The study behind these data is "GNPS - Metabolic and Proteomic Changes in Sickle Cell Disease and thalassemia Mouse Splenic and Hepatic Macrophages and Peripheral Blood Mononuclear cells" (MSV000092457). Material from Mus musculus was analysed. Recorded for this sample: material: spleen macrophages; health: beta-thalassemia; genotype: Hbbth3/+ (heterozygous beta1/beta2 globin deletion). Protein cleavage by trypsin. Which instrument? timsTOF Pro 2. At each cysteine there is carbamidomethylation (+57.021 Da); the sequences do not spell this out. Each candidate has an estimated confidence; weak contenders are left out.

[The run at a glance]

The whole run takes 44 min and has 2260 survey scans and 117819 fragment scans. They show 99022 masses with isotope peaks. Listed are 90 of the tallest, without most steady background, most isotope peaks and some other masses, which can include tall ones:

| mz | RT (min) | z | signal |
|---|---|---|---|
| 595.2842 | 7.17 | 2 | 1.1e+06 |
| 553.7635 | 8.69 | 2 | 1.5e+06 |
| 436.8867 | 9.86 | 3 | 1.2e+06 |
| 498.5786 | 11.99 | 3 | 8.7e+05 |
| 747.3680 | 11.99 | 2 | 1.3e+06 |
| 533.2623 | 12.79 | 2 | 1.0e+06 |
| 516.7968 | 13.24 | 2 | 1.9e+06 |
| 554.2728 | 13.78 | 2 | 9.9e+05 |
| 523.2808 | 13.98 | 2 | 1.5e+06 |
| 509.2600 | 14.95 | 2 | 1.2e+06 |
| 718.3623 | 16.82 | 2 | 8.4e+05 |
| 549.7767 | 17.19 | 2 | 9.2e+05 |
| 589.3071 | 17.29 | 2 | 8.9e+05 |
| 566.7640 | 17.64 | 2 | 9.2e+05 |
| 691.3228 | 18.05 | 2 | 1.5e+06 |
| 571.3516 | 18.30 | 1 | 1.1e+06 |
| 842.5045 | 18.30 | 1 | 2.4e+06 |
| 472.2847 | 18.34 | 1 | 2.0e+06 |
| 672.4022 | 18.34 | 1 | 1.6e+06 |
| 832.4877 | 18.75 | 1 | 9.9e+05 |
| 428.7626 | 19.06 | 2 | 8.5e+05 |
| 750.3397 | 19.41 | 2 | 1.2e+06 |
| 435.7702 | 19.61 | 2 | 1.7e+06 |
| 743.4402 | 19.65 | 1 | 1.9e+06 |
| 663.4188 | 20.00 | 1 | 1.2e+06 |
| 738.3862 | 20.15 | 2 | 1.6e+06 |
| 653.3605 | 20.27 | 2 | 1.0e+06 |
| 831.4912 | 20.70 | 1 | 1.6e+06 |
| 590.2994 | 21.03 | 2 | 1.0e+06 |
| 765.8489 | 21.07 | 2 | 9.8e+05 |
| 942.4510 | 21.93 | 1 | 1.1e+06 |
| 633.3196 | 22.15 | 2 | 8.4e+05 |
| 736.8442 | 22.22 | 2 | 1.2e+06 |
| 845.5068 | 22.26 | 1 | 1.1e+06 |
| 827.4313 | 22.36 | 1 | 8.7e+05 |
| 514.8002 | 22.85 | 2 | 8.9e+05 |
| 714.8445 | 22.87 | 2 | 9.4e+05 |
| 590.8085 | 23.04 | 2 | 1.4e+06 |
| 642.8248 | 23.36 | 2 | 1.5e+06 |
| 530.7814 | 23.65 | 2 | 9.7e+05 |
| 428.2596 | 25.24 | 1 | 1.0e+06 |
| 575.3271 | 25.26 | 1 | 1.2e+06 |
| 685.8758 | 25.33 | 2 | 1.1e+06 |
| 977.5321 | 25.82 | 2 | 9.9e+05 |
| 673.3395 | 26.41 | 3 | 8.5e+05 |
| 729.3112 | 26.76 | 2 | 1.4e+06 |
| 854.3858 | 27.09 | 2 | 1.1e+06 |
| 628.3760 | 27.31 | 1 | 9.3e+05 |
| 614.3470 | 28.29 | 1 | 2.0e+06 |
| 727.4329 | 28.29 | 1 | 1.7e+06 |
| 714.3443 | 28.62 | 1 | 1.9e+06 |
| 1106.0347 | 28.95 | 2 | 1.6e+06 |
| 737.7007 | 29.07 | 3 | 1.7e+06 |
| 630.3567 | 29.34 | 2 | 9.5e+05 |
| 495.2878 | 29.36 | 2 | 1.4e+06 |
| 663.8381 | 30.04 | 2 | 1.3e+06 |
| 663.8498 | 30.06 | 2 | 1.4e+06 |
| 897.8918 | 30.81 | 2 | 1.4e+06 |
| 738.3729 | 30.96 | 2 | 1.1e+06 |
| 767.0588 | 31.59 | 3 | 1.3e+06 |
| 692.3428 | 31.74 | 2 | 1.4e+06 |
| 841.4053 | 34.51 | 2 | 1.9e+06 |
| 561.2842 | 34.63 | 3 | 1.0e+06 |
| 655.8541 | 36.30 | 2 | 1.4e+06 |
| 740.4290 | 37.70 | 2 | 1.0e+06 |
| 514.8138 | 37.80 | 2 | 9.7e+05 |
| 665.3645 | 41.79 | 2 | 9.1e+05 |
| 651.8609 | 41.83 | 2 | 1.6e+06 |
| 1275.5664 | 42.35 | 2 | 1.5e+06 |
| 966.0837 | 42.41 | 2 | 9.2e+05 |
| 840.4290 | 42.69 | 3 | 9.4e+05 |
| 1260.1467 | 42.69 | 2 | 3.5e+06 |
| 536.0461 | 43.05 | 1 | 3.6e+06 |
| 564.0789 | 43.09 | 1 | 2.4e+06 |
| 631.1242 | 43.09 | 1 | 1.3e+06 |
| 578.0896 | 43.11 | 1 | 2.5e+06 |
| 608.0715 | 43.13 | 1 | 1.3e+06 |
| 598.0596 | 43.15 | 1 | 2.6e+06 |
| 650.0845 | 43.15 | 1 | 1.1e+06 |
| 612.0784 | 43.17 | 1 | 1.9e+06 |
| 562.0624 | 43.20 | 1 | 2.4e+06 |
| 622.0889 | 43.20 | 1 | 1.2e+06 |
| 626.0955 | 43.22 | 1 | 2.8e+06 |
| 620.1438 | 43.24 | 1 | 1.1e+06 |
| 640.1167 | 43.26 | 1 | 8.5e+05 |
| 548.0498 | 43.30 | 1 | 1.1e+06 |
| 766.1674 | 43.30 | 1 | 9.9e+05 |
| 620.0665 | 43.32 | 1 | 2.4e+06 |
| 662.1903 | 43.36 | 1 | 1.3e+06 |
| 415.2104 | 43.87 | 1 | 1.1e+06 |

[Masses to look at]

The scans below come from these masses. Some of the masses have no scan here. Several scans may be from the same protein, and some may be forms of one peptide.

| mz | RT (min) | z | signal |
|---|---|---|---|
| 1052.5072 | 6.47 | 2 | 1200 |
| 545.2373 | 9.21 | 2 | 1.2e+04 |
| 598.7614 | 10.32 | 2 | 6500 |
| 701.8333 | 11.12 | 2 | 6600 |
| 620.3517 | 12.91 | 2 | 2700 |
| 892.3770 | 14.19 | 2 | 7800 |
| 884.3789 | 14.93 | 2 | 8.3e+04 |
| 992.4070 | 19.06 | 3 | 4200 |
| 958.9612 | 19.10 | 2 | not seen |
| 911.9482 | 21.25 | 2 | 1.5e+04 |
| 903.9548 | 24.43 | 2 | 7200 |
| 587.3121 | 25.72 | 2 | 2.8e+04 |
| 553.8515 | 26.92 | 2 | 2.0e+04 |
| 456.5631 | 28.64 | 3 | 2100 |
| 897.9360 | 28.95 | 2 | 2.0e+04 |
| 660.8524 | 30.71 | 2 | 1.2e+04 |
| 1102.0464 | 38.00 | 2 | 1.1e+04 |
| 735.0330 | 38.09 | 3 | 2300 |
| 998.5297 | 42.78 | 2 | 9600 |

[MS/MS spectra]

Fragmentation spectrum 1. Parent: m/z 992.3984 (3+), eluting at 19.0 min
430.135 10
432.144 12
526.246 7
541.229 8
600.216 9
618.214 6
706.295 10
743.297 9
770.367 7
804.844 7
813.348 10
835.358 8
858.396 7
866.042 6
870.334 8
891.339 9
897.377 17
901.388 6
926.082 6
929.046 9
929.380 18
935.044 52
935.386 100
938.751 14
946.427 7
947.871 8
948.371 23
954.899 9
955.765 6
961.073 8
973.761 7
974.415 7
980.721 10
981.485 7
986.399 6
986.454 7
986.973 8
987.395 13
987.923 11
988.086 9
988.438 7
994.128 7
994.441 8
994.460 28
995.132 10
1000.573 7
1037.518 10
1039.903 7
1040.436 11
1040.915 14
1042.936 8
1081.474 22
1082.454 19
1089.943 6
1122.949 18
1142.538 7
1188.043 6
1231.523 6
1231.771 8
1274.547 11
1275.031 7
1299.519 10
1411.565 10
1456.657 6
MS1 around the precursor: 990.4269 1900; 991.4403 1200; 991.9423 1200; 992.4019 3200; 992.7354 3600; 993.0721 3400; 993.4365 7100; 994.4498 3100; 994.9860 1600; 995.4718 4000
Peptide: GDPCSTICCREDLN(deam)GASPSPGGCYDTK
Confidence: 85%
Protein: Phospholipase B-like 1 (Plbd1, Q8VCI0)
What each peak is: 430.135 -> b4 | 526.246 -> y4 | 541.229 -> y10²⁺ | 600.216 -> b6-H2O | 618.214 -> b6 | 706.295 -> y14²⁺ | 743.297 -> y6 | 891.339 -> b8 | 897.377 -> y8 | 935.044 -> y25³⁺ | 935.386 -> y25³⁺ M+1 | 947.871 -> b17²⁺ | 986.399 -> precursor-H2O³⁺ | 987.395 -> b18-H2O²⁺ | 1039.903 -> b19²⁺ | 1042.936 -> y19²⁺ | 1081.474 -> y10 | 1122.949 -> y20²⁺ | 1411.565 -> y14

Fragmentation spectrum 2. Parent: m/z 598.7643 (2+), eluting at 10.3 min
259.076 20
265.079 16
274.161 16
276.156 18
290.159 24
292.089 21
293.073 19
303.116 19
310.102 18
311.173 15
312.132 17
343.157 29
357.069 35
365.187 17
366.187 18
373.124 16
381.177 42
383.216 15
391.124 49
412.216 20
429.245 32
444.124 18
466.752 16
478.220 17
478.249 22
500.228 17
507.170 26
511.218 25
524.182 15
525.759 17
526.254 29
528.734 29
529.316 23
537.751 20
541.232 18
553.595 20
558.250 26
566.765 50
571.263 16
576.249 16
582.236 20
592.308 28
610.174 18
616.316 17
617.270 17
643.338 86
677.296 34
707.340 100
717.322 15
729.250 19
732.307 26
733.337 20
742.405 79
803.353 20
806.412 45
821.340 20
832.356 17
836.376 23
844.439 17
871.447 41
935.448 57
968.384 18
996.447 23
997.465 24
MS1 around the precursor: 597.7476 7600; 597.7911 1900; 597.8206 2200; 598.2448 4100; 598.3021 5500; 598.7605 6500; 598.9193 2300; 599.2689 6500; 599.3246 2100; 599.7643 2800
Peptide: NM(ox)EVDVQAM(ox)K
Confidence: 99%
Protein: Sphingosine-1-phosphate lyase 1 (Sgpl1, Q8R0X7)
What each peak is: 365.187 -> y3 | 373.124 -> b3-H2O | 391.124 -> b3 | 429.245 -> y4-CH4SO | 592.308 -> y5 | 643.338 -> y6-CH4SO | 707.340 -> y6 | 806.412 -> y7 | 832.356 -> b7 | 871.447 -> y8-CH4SO | 935.448 -> y8

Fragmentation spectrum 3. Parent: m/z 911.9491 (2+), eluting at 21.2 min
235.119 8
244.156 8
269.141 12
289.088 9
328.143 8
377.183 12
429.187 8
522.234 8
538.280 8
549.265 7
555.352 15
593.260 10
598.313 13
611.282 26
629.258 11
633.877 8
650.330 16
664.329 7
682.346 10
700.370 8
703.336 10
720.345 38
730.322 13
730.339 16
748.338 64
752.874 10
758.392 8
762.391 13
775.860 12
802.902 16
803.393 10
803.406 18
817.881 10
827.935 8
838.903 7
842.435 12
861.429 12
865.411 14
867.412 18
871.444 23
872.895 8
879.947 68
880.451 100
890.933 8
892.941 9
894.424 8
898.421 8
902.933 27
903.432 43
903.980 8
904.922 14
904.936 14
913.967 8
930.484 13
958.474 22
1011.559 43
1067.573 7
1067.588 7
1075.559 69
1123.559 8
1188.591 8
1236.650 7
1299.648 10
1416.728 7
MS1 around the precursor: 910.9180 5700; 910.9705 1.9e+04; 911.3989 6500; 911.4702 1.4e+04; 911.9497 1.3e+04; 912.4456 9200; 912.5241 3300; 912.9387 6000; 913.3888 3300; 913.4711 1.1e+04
Peptide: FATGFSHPLTQSAVM(ox)GR
Confidence: 90%
Protein: Cytochrome b-245 chaperone 1 (Cybc1, Q3TYS2)
What each peak is: 377.183 -> b4 | 429.187 -> internal-GFSH | 538.280 -> y10²⁺ | 611.282 -> b6 | 650.330 -> y12²⁺ | 664.329 -> b13-H2O²⁺ | 700.370 -> y7-CH4SO | 720.345 -> a7 | 730.339 -> b7-H2O | 748.338 -> b7 | 802.902 -> y15²⁺ | 803.406 -> y15²⁺ M+1 | 865.411 -> y8 | 879.947 -> precursor-CH4SO²⁺ | 880.451 -> precursor-CH4SO²⁺ M+1 | 902.933 -> precursor-H2O²⁺ | 903.432 -> precursor-NH3²⁺ | 930.484 -> a9 | 958.474 -> b9 | 1011.559 -> y10-CH4SO | 1075.559 -> y10 | 1299.648 -> y12

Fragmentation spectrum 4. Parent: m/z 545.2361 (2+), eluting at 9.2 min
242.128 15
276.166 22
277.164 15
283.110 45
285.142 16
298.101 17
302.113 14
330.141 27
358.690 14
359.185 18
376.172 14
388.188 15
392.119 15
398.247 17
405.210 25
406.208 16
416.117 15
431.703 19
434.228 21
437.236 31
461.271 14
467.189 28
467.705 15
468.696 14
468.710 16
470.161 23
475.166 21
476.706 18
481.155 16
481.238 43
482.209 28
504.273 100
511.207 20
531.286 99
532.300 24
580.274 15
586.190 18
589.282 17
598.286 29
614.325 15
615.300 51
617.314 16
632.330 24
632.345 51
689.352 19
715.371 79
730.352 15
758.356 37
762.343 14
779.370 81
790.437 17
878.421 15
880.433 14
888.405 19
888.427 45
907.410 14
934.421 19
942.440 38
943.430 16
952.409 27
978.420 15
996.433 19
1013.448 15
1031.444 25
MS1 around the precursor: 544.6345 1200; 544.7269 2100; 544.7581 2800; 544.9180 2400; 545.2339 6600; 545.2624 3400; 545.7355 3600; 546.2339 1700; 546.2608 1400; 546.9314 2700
Peptide: M(ox)YM(ox)QVETR
Confidence: 99%
Protein: Cytochrome b-245 chaperone 1 (Cybc1, Q3TYS2)
What each peak is: 276.166 -> y2 | 283.110 -> a2 | 388.188 -> y3-NH3 | 405.210 -> y3 | 504.273 -> y4 | 586.190 -> b4 | 614.325 -> y5-H2O | 615.300 -> y5-NH3 | 632.330 -> y5 | 715.371 -> y6-CH4SO | 762.343 -> y6-NH3 | 779.370 -> y6 | 942.440 -> y7

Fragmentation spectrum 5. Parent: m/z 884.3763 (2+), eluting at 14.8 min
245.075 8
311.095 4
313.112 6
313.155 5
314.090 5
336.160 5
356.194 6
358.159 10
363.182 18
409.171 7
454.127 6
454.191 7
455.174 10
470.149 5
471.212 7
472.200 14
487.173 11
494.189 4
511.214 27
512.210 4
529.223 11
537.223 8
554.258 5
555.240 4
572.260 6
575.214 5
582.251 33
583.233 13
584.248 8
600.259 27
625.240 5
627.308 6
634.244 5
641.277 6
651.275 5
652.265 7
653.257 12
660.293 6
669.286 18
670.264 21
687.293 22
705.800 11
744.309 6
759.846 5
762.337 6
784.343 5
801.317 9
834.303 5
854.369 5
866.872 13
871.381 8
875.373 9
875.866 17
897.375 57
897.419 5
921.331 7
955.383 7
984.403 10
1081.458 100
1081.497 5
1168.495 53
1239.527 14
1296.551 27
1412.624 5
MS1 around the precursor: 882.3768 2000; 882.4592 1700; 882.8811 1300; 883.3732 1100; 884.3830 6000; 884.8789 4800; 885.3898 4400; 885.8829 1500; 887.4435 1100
Peptide: EDLNGASPSPGGCYDTK
Confidence: 99%
Protein: Phospholipase B-like 1 (Plbd1, Q8VCI0)
What each peak is: 245.075 -> b2 | 356.194 -> internal-LNGA | 358.159 -> b3 | 363.182 -> y3 | 454.191 -> b4-H2O | 455.174 -> b4-NH3 | 472.200 -> b4 | 511.214 -> b5-H2O | 529.223 -> b5 | 582.251 -> b6-H2O | 583.233 -> b6-NH3 | 600.259 -> b6 | 669.286 -> b7-H2O | 670.264 -> b7-NH3 | 687.293 -> b7 | 705.800 -> y14²⁺ | 762.337 -> y15²⁺ | 784.343 -> b8 | 871.381 -> b9 | 875.373 -> precursor-H2O²⁺ | 875.866 -> precursor-NH3²⁺ | 897.375 -> y8 | 984.403 -> y9 | 1081.458 -> y10 | 1168.495 -> y11 | 1239.527 -> y12 | 1296.551 -> y13

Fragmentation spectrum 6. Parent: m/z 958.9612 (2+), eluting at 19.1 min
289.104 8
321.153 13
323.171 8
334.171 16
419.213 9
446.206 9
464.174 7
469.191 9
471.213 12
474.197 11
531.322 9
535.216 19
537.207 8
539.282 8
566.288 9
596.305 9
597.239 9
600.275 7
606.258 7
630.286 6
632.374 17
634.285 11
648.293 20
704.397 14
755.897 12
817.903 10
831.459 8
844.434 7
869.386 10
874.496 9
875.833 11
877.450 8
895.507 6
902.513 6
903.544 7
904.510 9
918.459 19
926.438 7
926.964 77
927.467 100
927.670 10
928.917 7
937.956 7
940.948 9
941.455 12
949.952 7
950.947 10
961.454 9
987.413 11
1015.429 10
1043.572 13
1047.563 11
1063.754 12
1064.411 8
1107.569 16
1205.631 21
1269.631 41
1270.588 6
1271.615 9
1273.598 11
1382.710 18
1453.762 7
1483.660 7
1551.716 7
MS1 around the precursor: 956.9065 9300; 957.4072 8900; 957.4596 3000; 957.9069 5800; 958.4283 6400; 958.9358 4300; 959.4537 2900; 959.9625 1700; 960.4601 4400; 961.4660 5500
Peptide: TTGM(ox)GAIYGM(ox)AQATIDRK
Confidence: 90%
Protein: Sphingosine-1-phosphate lyase 1 (Sgpl1, Q8R0X7)
What each peak is: 464.174 -> b5 | 531.322 -> y4 | 535.216 -> b6 | 630.286 -> b7-H2O | 632.374 -> y5 | 648.293 -> b7 | 755.897 -> y14²⁺ | 831.459 -> y7 | 902.513 -> y8 | 926.964 -> precursor-CH4SO²⁺ | 927.467 -> precursor-CH4SO²⁺ M+1 | 949.952 -> precursor-H2O²⁺ | 1015.429 -> b10 | 1205.631 -> y11-CH4SO | 1269.631 -> y11 | 1382.710 -> y12 | 1453.762 -> y13

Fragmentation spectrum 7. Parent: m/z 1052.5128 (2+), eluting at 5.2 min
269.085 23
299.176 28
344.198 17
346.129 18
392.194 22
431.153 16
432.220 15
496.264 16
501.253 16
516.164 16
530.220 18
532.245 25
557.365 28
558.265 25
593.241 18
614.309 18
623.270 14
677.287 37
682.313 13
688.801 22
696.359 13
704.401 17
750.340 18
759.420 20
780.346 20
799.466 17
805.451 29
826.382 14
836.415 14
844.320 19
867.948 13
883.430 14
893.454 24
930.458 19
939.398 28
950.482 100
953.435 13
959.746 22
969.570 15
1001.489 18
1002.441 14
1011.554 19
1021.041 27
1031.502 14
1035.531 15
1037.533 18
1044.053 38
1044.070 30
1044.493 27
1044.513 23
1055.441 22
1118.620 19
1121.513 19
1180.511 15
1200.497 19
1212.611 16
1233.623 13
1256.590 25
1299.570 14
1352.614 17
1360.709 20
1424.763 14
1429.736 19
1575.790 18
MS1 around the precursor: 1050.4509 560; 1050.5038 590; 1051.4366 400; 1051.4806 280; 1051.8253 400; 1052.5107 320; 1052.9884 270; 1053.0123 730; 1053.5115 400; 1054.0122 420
Peptide: GM(ox)PEVFDFNFVTM(ox)KPILS
Confidence: 99%
Protein: Phospholipase B-like 1 (Plbd1, Q8VCI0)
What each peak is: 431.153 -> b4 | 530.220 -> b5 | 557.365 -> y5 | 677.287 -> b6 | 704.401 -> y6 | 805.451 -> y7 | 893.454 -> y15-NH3²⁺ | 939.398 -> b8 | 950.482 -> y16²⁺ | 1200.497 -> b10 | 1299.570 -> b11

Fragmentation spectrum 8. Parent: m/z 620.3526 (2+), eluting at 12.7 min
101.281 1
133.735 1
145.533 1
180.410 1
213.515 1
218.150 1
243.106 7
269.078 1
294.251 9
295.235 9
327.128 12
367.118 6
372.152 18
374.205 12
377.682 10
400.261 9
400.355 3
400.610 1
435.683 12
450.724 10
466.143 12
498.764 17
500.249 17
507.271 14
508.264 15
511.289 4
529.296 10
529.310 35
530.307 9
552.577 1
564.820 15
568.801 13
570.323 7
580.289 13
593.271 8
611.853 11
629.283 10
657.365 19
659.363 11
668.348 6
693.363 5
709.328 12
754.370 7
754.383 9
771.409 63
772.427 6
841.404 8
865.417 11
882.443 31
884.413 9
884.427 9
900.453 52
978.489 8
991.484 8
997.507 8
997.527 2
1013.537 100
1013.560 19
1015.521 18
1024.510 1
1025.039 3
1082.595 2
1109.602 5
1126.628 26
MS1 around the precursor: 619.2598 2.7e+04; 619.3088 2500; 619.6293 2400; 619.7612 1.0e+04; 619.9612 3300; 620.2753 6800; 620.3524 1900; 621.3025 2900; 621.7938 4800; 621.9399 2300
Peptide: LIIENQEKPR
Confidence: 99%
Protein: LYR motif-containing protein 4 (Lyrm4, Q8K215)
What each peak is: 243.106 -> internal-NQ | 372.152 -> internal-ENQ | 400.261 -> y3 | 450.724 -> y7²⁺ | 498.764 -> y8-NH3²⁺ | 500.249 -> internal-NQEK | 507.271 -> y8²⁺ | 511.289 -> y4-H2O | 529.310 -> y4 | 657.365 -> y5 | 754.383 -> y6-NH3 | 771.409 -> y6 | 882.443 -> y7-H2O | 900.453 -> y7 | 1013.537 -> y8 | 1109.602 -> y9-NH3 | 1126.628 -> y9

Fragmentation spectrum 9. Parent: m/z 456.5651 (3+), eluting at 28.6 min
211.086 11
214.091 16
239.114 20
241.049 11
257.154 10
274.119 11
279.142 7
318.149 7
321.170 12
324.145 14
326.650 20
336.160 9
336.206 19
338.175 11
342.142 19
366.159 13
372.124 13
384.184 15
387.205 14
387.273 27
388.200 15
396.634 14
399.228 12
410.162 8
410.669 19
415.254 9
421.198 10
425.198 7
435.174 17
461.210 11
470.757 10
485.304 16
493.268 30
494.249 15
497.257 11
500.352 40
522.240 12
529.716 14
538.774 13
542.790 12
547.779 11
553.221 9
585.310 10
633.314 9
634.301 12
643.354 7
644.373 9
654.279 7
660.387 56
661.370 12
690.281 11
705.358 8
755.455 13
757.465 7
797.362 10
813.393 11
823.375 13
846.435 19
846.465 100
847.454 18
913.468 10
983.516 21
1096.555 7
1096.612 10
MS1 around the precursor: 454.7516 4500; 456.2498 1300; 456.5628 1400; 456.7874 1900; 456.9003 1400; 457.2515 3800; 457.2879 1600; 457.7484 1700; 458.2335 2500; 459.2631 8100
Peptide: ADPTHWCLLVR
Confidence: 99%
Protein: Cleavage and polyadenylation specificity factor subunit 1 (Cpsf1, Q9EPU4)
What each peak is: 387.205 -> internal-CLL | 387.273 -> y3 | 500.352 -> y4 | 522.240 -> b5 | 542.790 -> y8²⁺ | 643.354 -> y5-NH3 | 660.387 -> y5 | 846.465 -> y6 | 983.516 -> y7

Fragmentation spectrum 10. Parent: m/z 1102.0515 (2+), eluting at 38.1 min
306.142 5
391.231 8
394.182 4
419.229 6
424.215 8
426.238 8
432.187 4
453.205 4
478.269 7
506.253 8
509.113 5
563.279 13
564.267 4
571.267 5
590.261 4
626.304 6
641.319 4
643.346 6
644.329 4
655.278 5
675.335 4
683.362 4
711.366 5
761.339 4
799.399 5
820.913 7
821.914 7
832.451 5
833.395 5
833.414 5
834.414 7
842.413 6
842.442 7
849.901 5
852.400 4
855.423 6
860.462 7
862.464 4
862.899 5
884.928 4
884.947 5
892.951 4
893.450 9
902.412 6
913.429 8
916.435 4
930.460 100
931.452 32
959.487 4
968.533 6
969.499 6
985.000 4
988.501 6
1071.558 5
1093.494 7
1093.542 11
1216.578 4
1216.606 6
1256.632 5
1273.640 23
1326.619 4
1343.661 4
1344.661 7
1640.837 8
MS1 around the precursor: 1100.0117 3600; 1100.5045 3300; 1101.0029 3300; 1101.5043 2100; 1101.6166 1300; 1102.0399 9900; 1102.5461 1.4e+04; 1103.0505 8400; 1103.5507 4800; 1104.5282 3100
Peptide: AYAISGPTVQDGLPPFNWNR
Confidence: 90%
Protein: Phospholipase B-like 1 (Plbd1, Q8VCI0)
What each peak is: 306.142 -> b3 | 419.229 -> b4 | 426.238 -> internal-PTVQ | 478.269 -> a5 | 506.253 -> b5 | 563.279 -> b6 | 820.913 -> y14²⁺ | 833.414 -> y6 | 842.442 -> b9-H2O | 860.462 -> b9 | 892.951 -> y16²⁺ | 913.429 -> y7-NH3 | 930.460 -> y7 | 985.000 -> y18²⁺ | 988.501 -> b10 | 1093.542 -> precursor-NH3²⁺ | 1256.632 -> b13-NH3 | 1273.640 -> b13 | 1326.619 -> y11-NH3 | 1343.661 -> y11 | 1344.661 -> y11 M+1 | 1640.837 -> y14

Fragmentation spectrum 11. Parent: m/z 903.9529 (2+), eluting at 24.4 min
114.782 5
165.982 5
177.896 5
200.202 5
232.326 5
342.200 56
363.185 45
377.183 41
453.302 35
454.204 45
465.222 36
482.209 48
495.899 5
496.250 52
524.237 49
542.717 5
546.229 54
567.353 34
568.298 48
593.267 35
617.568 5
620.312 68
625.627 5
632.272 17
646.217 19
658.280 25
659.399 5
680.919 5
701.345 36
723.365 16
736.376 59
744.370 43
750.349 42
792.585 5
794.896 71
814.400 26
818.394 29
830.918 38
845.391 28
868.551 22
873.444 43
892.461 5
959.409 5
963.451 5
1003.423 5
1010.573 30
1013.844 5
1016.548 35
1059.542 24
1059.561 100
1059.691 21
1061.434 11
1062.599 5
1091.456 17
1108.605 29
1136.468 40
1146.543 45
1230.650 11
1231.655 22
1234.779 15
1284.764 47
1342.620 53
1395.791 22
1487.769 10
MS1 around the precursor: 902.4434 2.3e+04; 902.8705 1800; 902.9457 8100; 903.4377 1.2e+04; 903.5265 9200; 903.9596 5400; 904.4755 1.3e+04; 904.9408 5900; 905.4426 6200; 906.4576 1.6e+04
Compared with scan 3, this peptide measures about 15.99 Da lighter. The peaks in common include scan 3's b4. Shifted by that mass, divided by the ion's charge: scan 3's y10 to 1059.561, y15²⁺ to 794.896.
Peptide: FATGFSHPLTQSAVMGR
Confidence: 99%
Protein: Cytochrome b-245 chaperone 1 (Cybc1, Q3TYS2)
What each peak is: 363.185 -> y3 | 377.183 -> b4 | 593.267 -> b6-H2O | 620.312 -> y6 | 744.370 -> y14²⁺ | 794.896 -> y15²⁺ | 845.391 -> b8 | 1059.542 -> b10 | 1059.561 -> y10 | 1487.769 -> y14

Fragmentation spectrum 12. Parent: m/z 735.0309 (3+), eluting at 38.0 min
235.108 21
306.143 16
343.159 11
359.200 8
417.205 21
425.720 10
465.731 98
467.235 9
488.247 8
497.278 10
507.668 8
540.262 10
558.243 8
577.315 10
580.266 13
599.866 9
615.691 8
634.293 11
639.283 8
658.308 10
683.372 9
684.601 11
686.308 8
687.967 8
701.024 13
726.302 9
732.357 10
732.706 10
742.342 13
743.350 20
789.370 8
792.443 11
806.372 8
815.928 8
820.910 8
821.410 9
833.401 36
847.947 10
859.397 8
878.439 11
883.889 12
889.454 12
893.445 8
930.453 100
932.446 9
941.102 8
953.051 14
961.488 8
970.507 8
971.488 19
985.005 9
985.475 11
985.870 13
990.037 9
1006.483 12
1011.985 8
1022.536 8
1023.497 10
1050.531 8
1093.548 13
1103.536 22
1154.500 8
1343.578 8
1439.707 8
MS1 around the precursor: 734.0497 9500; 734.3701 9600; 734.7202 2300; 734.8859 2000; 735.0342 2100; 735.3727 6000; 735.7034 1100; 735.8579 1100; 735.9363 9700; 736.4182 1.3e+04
The same neutral mass as scan 10, at another charge and at about the same time. Shared peaks include scan 10's b3, y6, y7, y14²⁺ and y18²⁺.
Peptide: AYAISGPTVQDGLPPFNWNR
Confidence: 90%
Protein: Phospholipase B-like 1 (Plbd1, Q8VCI0)
What each peak is: 235.108 -> b2 | 306.143 -> b3 | 343.159 -> internal-VQD | 417.205 -> y6²⁺ | 465.731 -> y7²⁺ | 488.247 -> b5-H2O | 820.910 -> y14²⁺ | 821.410 -> y14²⁺ M+1 | 833.401 -> y6 | 930.453 -> y7 | 970.507 -> b10-H2O | 971.488 -> b10-NH3 | 985.005 -> y18²⁺ | 1103.536 -> b11

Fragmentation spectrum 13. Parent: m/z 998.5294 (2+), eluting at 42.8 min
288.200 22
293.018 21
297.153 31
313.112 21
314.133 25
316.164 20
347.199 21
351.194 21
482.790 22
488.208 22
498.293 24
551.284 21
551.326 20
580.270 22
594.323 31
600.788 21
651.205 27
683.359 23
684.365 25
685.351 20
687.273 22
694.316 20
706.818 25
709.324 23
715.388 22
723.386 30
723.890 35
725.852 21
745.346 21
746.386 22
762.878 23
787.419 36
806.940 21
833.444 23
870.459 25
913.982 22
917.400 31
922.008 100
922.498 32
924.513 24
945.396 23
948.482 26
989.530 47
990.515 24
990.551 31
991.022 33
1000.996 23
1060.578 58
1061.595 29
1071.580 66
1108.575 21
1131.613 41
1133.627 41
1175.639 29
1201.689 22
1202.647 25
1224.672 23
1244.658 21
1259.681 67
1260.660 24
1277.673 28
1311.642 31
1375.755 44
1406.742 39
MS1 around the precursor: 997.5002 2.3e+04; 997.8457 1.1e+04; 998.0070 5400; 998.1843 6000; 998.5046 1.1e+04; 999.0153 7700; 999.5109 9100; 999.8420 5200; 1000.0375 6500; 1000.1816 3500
Peptide: VDYVLFQAATAIMEAVVR
Confidence: 90%
Protein: Exportin-4 (Xpo4, Q9ESJ0)
What each peak is: 989.530 -> y9 | 1060.578 -> y10 | 1108.575 -> b10 | 1131.613 -> y11 | 1259.681 -> y12 | 1406.742 -> y13

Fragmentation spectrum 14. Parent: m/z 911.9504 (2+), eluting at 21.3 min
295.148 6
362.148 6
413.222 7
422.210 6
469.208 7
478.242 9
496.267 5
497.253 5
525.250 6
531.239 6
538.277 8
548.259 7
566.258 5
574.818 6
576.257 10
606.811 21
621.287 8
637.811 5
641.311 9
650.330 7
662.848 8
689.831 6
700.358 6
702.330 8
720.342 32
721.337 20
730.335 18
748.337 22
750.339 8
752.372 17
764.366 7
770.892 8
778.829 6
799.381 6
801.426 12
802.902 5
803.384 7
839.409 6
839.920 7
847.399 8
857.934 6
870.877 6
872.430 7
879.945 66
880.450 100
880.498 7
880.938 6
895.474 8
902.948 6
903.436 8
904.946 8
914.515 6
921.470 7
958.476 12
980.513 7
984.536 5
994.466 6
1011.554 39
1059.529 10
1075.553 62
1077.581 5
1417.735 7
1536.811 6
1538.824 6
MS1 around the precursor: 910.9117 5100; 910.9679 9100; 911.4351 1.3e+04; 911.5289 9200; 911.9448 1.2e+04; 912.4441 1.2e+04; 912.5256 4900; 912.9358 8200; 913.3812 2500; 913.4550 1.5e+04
Same precursor as scan 3 and at about the same time. The peaks in common include that scan's b7, b9, y10, y10²⁺, y12²⁺ and y15²⁺.
Peptide: FATGFSHPLTQSAVM(ox)GR
Confidence: 99%
Protein: Cytochrome b-245 chaperone 1 (Cybc1, Q3TYS2)
What each peak is: 362.148 -> y3-NH3 | 478.242 -> y4 | 538.277 -> y10²⁺ | 606.811 -> y11²⁺ | 637.811 -> b12²⁺ | 641.311 -> y12-H2O²⁺ | 650.330 -> y12²⁺ | 720.342 -> a7 | 730.335 -> b7-H2O | 748.337 -> b7 | 752.372 -> y14²⁺ | 764.366 -> y7 | 770.892 -> y15-CH4SO²⁺ | 802.902 -> y15²⁺ | 847.399 -> y8-H2O | 879.945 -> precursor-CH4SO²⁺ | 880.450 -> precursor-CH4SO²⁺ M+1 | 902.948 -> precursor-H2O²⁺ | 903.436 -> precursor-NH3²⁺ | 958.476 -> b9 | 1011.554 -> y10-CH4SO | 1059.529 -> b10 | 1075.553 -> y10

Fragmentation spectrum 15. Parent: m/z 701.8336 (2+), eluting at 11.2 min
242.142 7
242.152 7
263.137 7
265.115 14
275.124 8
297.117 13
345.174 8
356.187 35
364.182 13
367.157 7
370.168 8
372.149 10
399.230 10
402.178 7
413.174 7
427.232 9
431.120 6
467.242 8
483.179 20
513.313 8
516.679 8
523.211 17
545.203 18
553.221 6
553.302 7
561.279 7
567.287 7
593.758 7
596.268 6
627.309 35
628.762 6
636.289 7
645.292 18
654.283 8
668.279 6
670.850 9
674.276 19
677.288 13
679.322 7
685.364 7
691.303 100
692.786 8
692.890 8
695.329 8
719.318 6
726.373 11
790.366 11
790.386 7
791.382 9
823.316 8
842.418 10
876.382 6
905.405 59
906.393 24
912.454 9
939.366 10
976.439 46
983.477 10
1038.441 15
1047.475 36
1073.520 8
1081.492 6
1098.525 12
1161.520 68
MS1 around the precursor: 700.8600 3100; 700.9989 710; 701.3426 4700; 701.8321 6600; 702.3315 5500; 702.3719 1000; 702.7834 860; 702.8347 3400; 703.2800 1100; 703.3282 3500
Peptide: LQNAADVPANM(ox)DK
Confidence: 99%
Protein: Cytosolic purine 5'-nucleotidase (Nt5c2, Q3V1L4)
What each peak is: 242.152 -> b2 | 345.174 -> y3-CH4SO | 356.187 -> b3 | 372.149 -> internal-NAAD | 427.232 -> b4 | 523.211 -> y4 | 545.203 -> internal-PANM(ox)D | 596.268 -> b6-NH3 | 627.309 -> y6-CH4SO | 636.289 -> y12-H2O²⁺ | 645.292 -> y12²⁺ | 674.276 -> y6-NH3 | 691.303 -> y6 | 695.329 -> b7-NH3 | 726.373 -> y7-CH4SO | 790.386 -> y7 | 905.405 -> y8 | 976.439 -> y9 | 983.477 -> y10-CH4SO | 1047.475 -> y10 | 1161.520 -> y11

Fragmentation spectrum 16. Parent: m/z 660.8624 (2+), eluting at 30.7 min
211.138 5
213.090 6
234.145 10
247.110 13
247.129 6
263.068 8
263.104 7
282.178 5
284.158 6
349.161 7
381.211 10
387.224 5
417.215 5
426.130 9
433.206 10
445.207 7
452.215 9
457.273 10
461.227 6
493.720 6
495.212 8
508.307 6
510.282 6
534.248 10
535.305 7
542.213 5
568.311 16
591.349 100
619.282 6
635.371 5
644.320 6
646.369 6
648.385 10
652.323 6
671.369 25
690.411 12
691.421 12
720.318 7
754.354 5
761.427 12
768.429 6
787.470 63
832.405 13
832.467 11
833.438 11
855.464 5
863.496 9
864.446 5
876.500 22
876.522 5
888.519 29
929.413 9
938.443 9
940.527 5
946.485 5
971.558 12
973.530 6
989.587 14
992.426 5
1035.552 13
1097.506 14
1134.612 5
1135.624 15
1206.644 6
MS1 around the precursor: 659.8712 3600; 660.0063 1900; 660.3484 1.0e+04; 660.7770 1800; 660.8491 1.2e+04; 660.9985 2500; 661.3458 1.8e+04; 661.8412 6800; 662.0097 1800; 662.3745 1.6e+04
Peptide: SVVM(ox)TPVPLFSK
Confidence: 99%
Protein: Cyclin-G-associated kinase (Gak, Q99KY4)
What each peak is: 234.145 -> y2 | 381.211 -> y3 | 433.206 -> b4 | 445.207 -> internal-VM(ox)TP | 591.349 -> y5 | 690.411 -> y6 | 787.470 -> y7 | 876.522 -> b9-CH4SO | 888.519 -> y8 | 940.527 -> b9 | 971.558 -> y9-CH4SO | 1035.552 -> y9 | 1134.612 -> y10

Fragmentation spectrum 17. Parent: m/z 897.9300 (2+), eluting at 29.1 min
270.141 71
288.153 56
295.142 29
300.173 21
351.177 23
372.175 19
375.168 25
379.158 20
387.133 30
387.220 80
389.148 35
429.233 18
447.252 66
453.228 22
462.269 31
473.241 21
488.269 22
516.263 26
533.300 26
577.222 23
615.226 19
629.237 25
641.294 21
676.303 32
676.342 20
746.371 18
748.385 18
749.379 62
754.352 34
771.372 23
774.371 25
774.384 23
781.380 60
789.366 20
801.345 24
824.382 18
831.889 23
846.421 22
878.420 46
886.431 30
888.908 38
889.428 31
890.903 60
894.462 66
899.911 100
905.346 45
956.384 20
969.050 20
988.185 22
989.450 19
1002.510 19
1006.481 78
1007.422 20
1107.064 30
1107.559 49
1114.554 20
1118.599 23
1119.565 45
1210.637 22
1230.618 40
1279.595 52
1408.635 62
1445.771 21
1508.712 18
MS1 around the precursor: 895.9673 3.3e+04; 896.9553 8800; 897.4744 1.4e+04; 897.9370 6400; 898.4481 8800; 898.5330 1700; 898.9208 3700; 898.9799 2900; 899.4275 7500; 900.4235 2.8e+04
Peptide: STVVECLQETDASLSR
Confidence: 99%
Protein: AP-1 complex subunit gamma-like 2 (Ap1g2, O88512)
What each peak is: 270.141 -> b3-H2O | 288.153 -> b3 | 387.220 -> b4 | 389.148 -> internal-VEC | 429.233 -> internal-TVVE | 462.269 -> y4 | 488.269 -> a5 | 516.263 -> b5 | 533.300 -> y5 | 676.303 -> b6 | 749.379 -> y7 | 754.352 -> y13²⁺ | 771.372 -> b7-H2O | 789.366 -> b7 | 878.420 -> y8 | 888.908 -> precursor-H2O²⁺ | 889.428 -> precursor-NH3²⁺ | 989.450 -> y9-NH3 | 1006.481 -> y9 | 1119.565 -> y10 | 1279.595 -> y11 | 1408.635 -> y12

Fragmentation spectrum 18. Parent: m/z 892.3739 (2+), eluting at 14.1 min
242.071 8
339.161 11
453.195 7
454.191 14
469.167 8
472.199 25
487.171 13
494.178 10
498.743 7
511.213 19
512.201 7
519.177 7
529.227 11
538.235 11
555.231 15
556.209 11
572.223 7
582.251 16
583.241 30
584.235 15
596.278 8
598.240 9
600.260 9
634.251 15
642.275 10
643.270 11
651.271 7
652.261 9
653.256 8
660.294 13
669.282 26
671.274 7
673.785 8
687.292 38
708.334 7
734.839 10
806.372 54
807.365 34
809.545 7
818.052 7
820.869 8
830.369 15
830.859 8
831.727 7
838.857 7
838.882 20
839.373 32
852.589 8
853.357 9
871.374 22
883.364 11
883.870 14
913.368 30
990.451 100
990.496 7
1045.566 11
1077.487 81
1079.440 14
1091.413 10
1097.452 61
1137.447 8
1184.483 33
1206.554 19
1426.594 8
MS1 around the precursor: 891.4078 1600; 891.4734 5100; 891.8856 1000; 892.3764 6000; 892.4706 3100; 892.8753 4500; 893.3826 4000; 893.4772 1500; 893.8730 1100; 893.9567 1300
Peptide: EDLNGASPSP(ox)GGCYDTK
Confidence: 35%
Protein: Phospholipase B-like 1 (Plbd1, Q8VCI0), if the peptide is right
What each peak is: 454.191 -> b4-H2O | 472.199 -> b4 | 511.213 -> b5-H2O | 512.201 -> b5-NH3 | 529.227 -> b5 | 582.251 -> b6-H2O | 584.235 -> y11-NH3²⁺ | 600.260 -> b6 | 669.282 -> b7-H2O | 687.292 -> b7 | 871.374 -> b9 | 883.364 -> precursor-H2O²⁺ | 883.870 -> precursor-H2O²⁺ M+1 | 913.368 -> y8 | 1079.440 -> y10-H2O | 1097.452 -> y10 | 1184.483 -> y11 | 1426.594 -> y14

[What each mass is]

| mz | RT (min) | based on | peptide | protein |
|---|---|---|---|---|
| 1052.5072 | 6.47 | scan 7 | GM(ox)PEVFDFNFVTM(ox)KPILS | Plbd1 |
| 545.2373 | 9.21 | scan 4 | M(ox)YM(ox)QVETR | Cybc1 |
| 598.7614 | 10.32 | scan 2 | NM(ox)EVDVQAM(ox)K | Sgpl1 |
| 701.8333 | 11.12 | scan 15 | LQNAADVPANM(ox)DK | Nt5c2 |
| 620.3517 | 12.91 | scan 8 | LIIENQEKPR | Lyrm4 |
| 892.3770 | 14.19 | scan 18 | EDLNGASPSP(ox)GGCYDTK (only a guess) | Plbd1, if the peptide is right |
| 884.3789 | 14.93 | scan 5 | EDLNGASPSPGGCYDTK | Plbd1 |
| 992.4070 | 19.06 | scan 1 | GDPCSTICCREDLN(deam)GASPSPGGCYDTK | Plbd1 |
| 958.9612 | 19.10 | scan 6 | TTGM(ox)GAIYGM(ox)AQATIDRK | Sgpl1 |
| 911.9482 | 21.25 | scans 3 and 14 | FATGFSHPLTQSAVM(ox)GR | Cybc1 |
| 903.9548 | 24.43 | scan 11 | FATGFSHPLTQSAVMGR | Cybc1 |
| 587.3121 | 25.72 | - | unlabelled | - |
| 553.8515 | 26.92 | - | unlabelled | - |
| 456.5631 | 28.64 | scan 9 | ADPTHWCLLVR | Cpsf1 |
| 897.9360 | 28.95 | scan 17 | STVVECLQETDASLSR | Ap1g2 |
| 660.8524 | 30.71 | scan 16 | SVVM(ox)TPVPLFSK | Gak |
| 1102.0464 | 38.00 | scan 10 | AYAISGPTVQDGLPPFNWNR | Plbd1 |
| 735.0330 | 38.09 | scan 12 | AYAISGPTVQDGLPPFNWNR | Plbd1 |
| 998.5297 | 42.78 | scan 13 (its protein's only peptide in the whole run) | VDYVLFQAATAIMEAVVR | Xpo4 (rests on one peptide) |

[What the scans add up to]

- Scans 1, 5, 7, 10 and 12: 4 peptides of Phospholipase B-like 1 (Plbd1, Q8VCI0). These scans cover residues 468-494, 506-525 and 533-550 of its 550 residues. Scan 18 may belong here too.
- Scans 2 and 6: 2 peptides of Sphingosine-1-phosphate lyase 1 (Sgpl1, Q8R0X7). These scans cover residues 264-273 and 519-536 of its 568 residues.
- Scans 3, 4, 11 and 14: 2 peptides of Cytochrome b-245 chaperone 1 (Cybc1, Q3TYS2). These scans cover residues 1-8 and 130-146 of its 187 residues.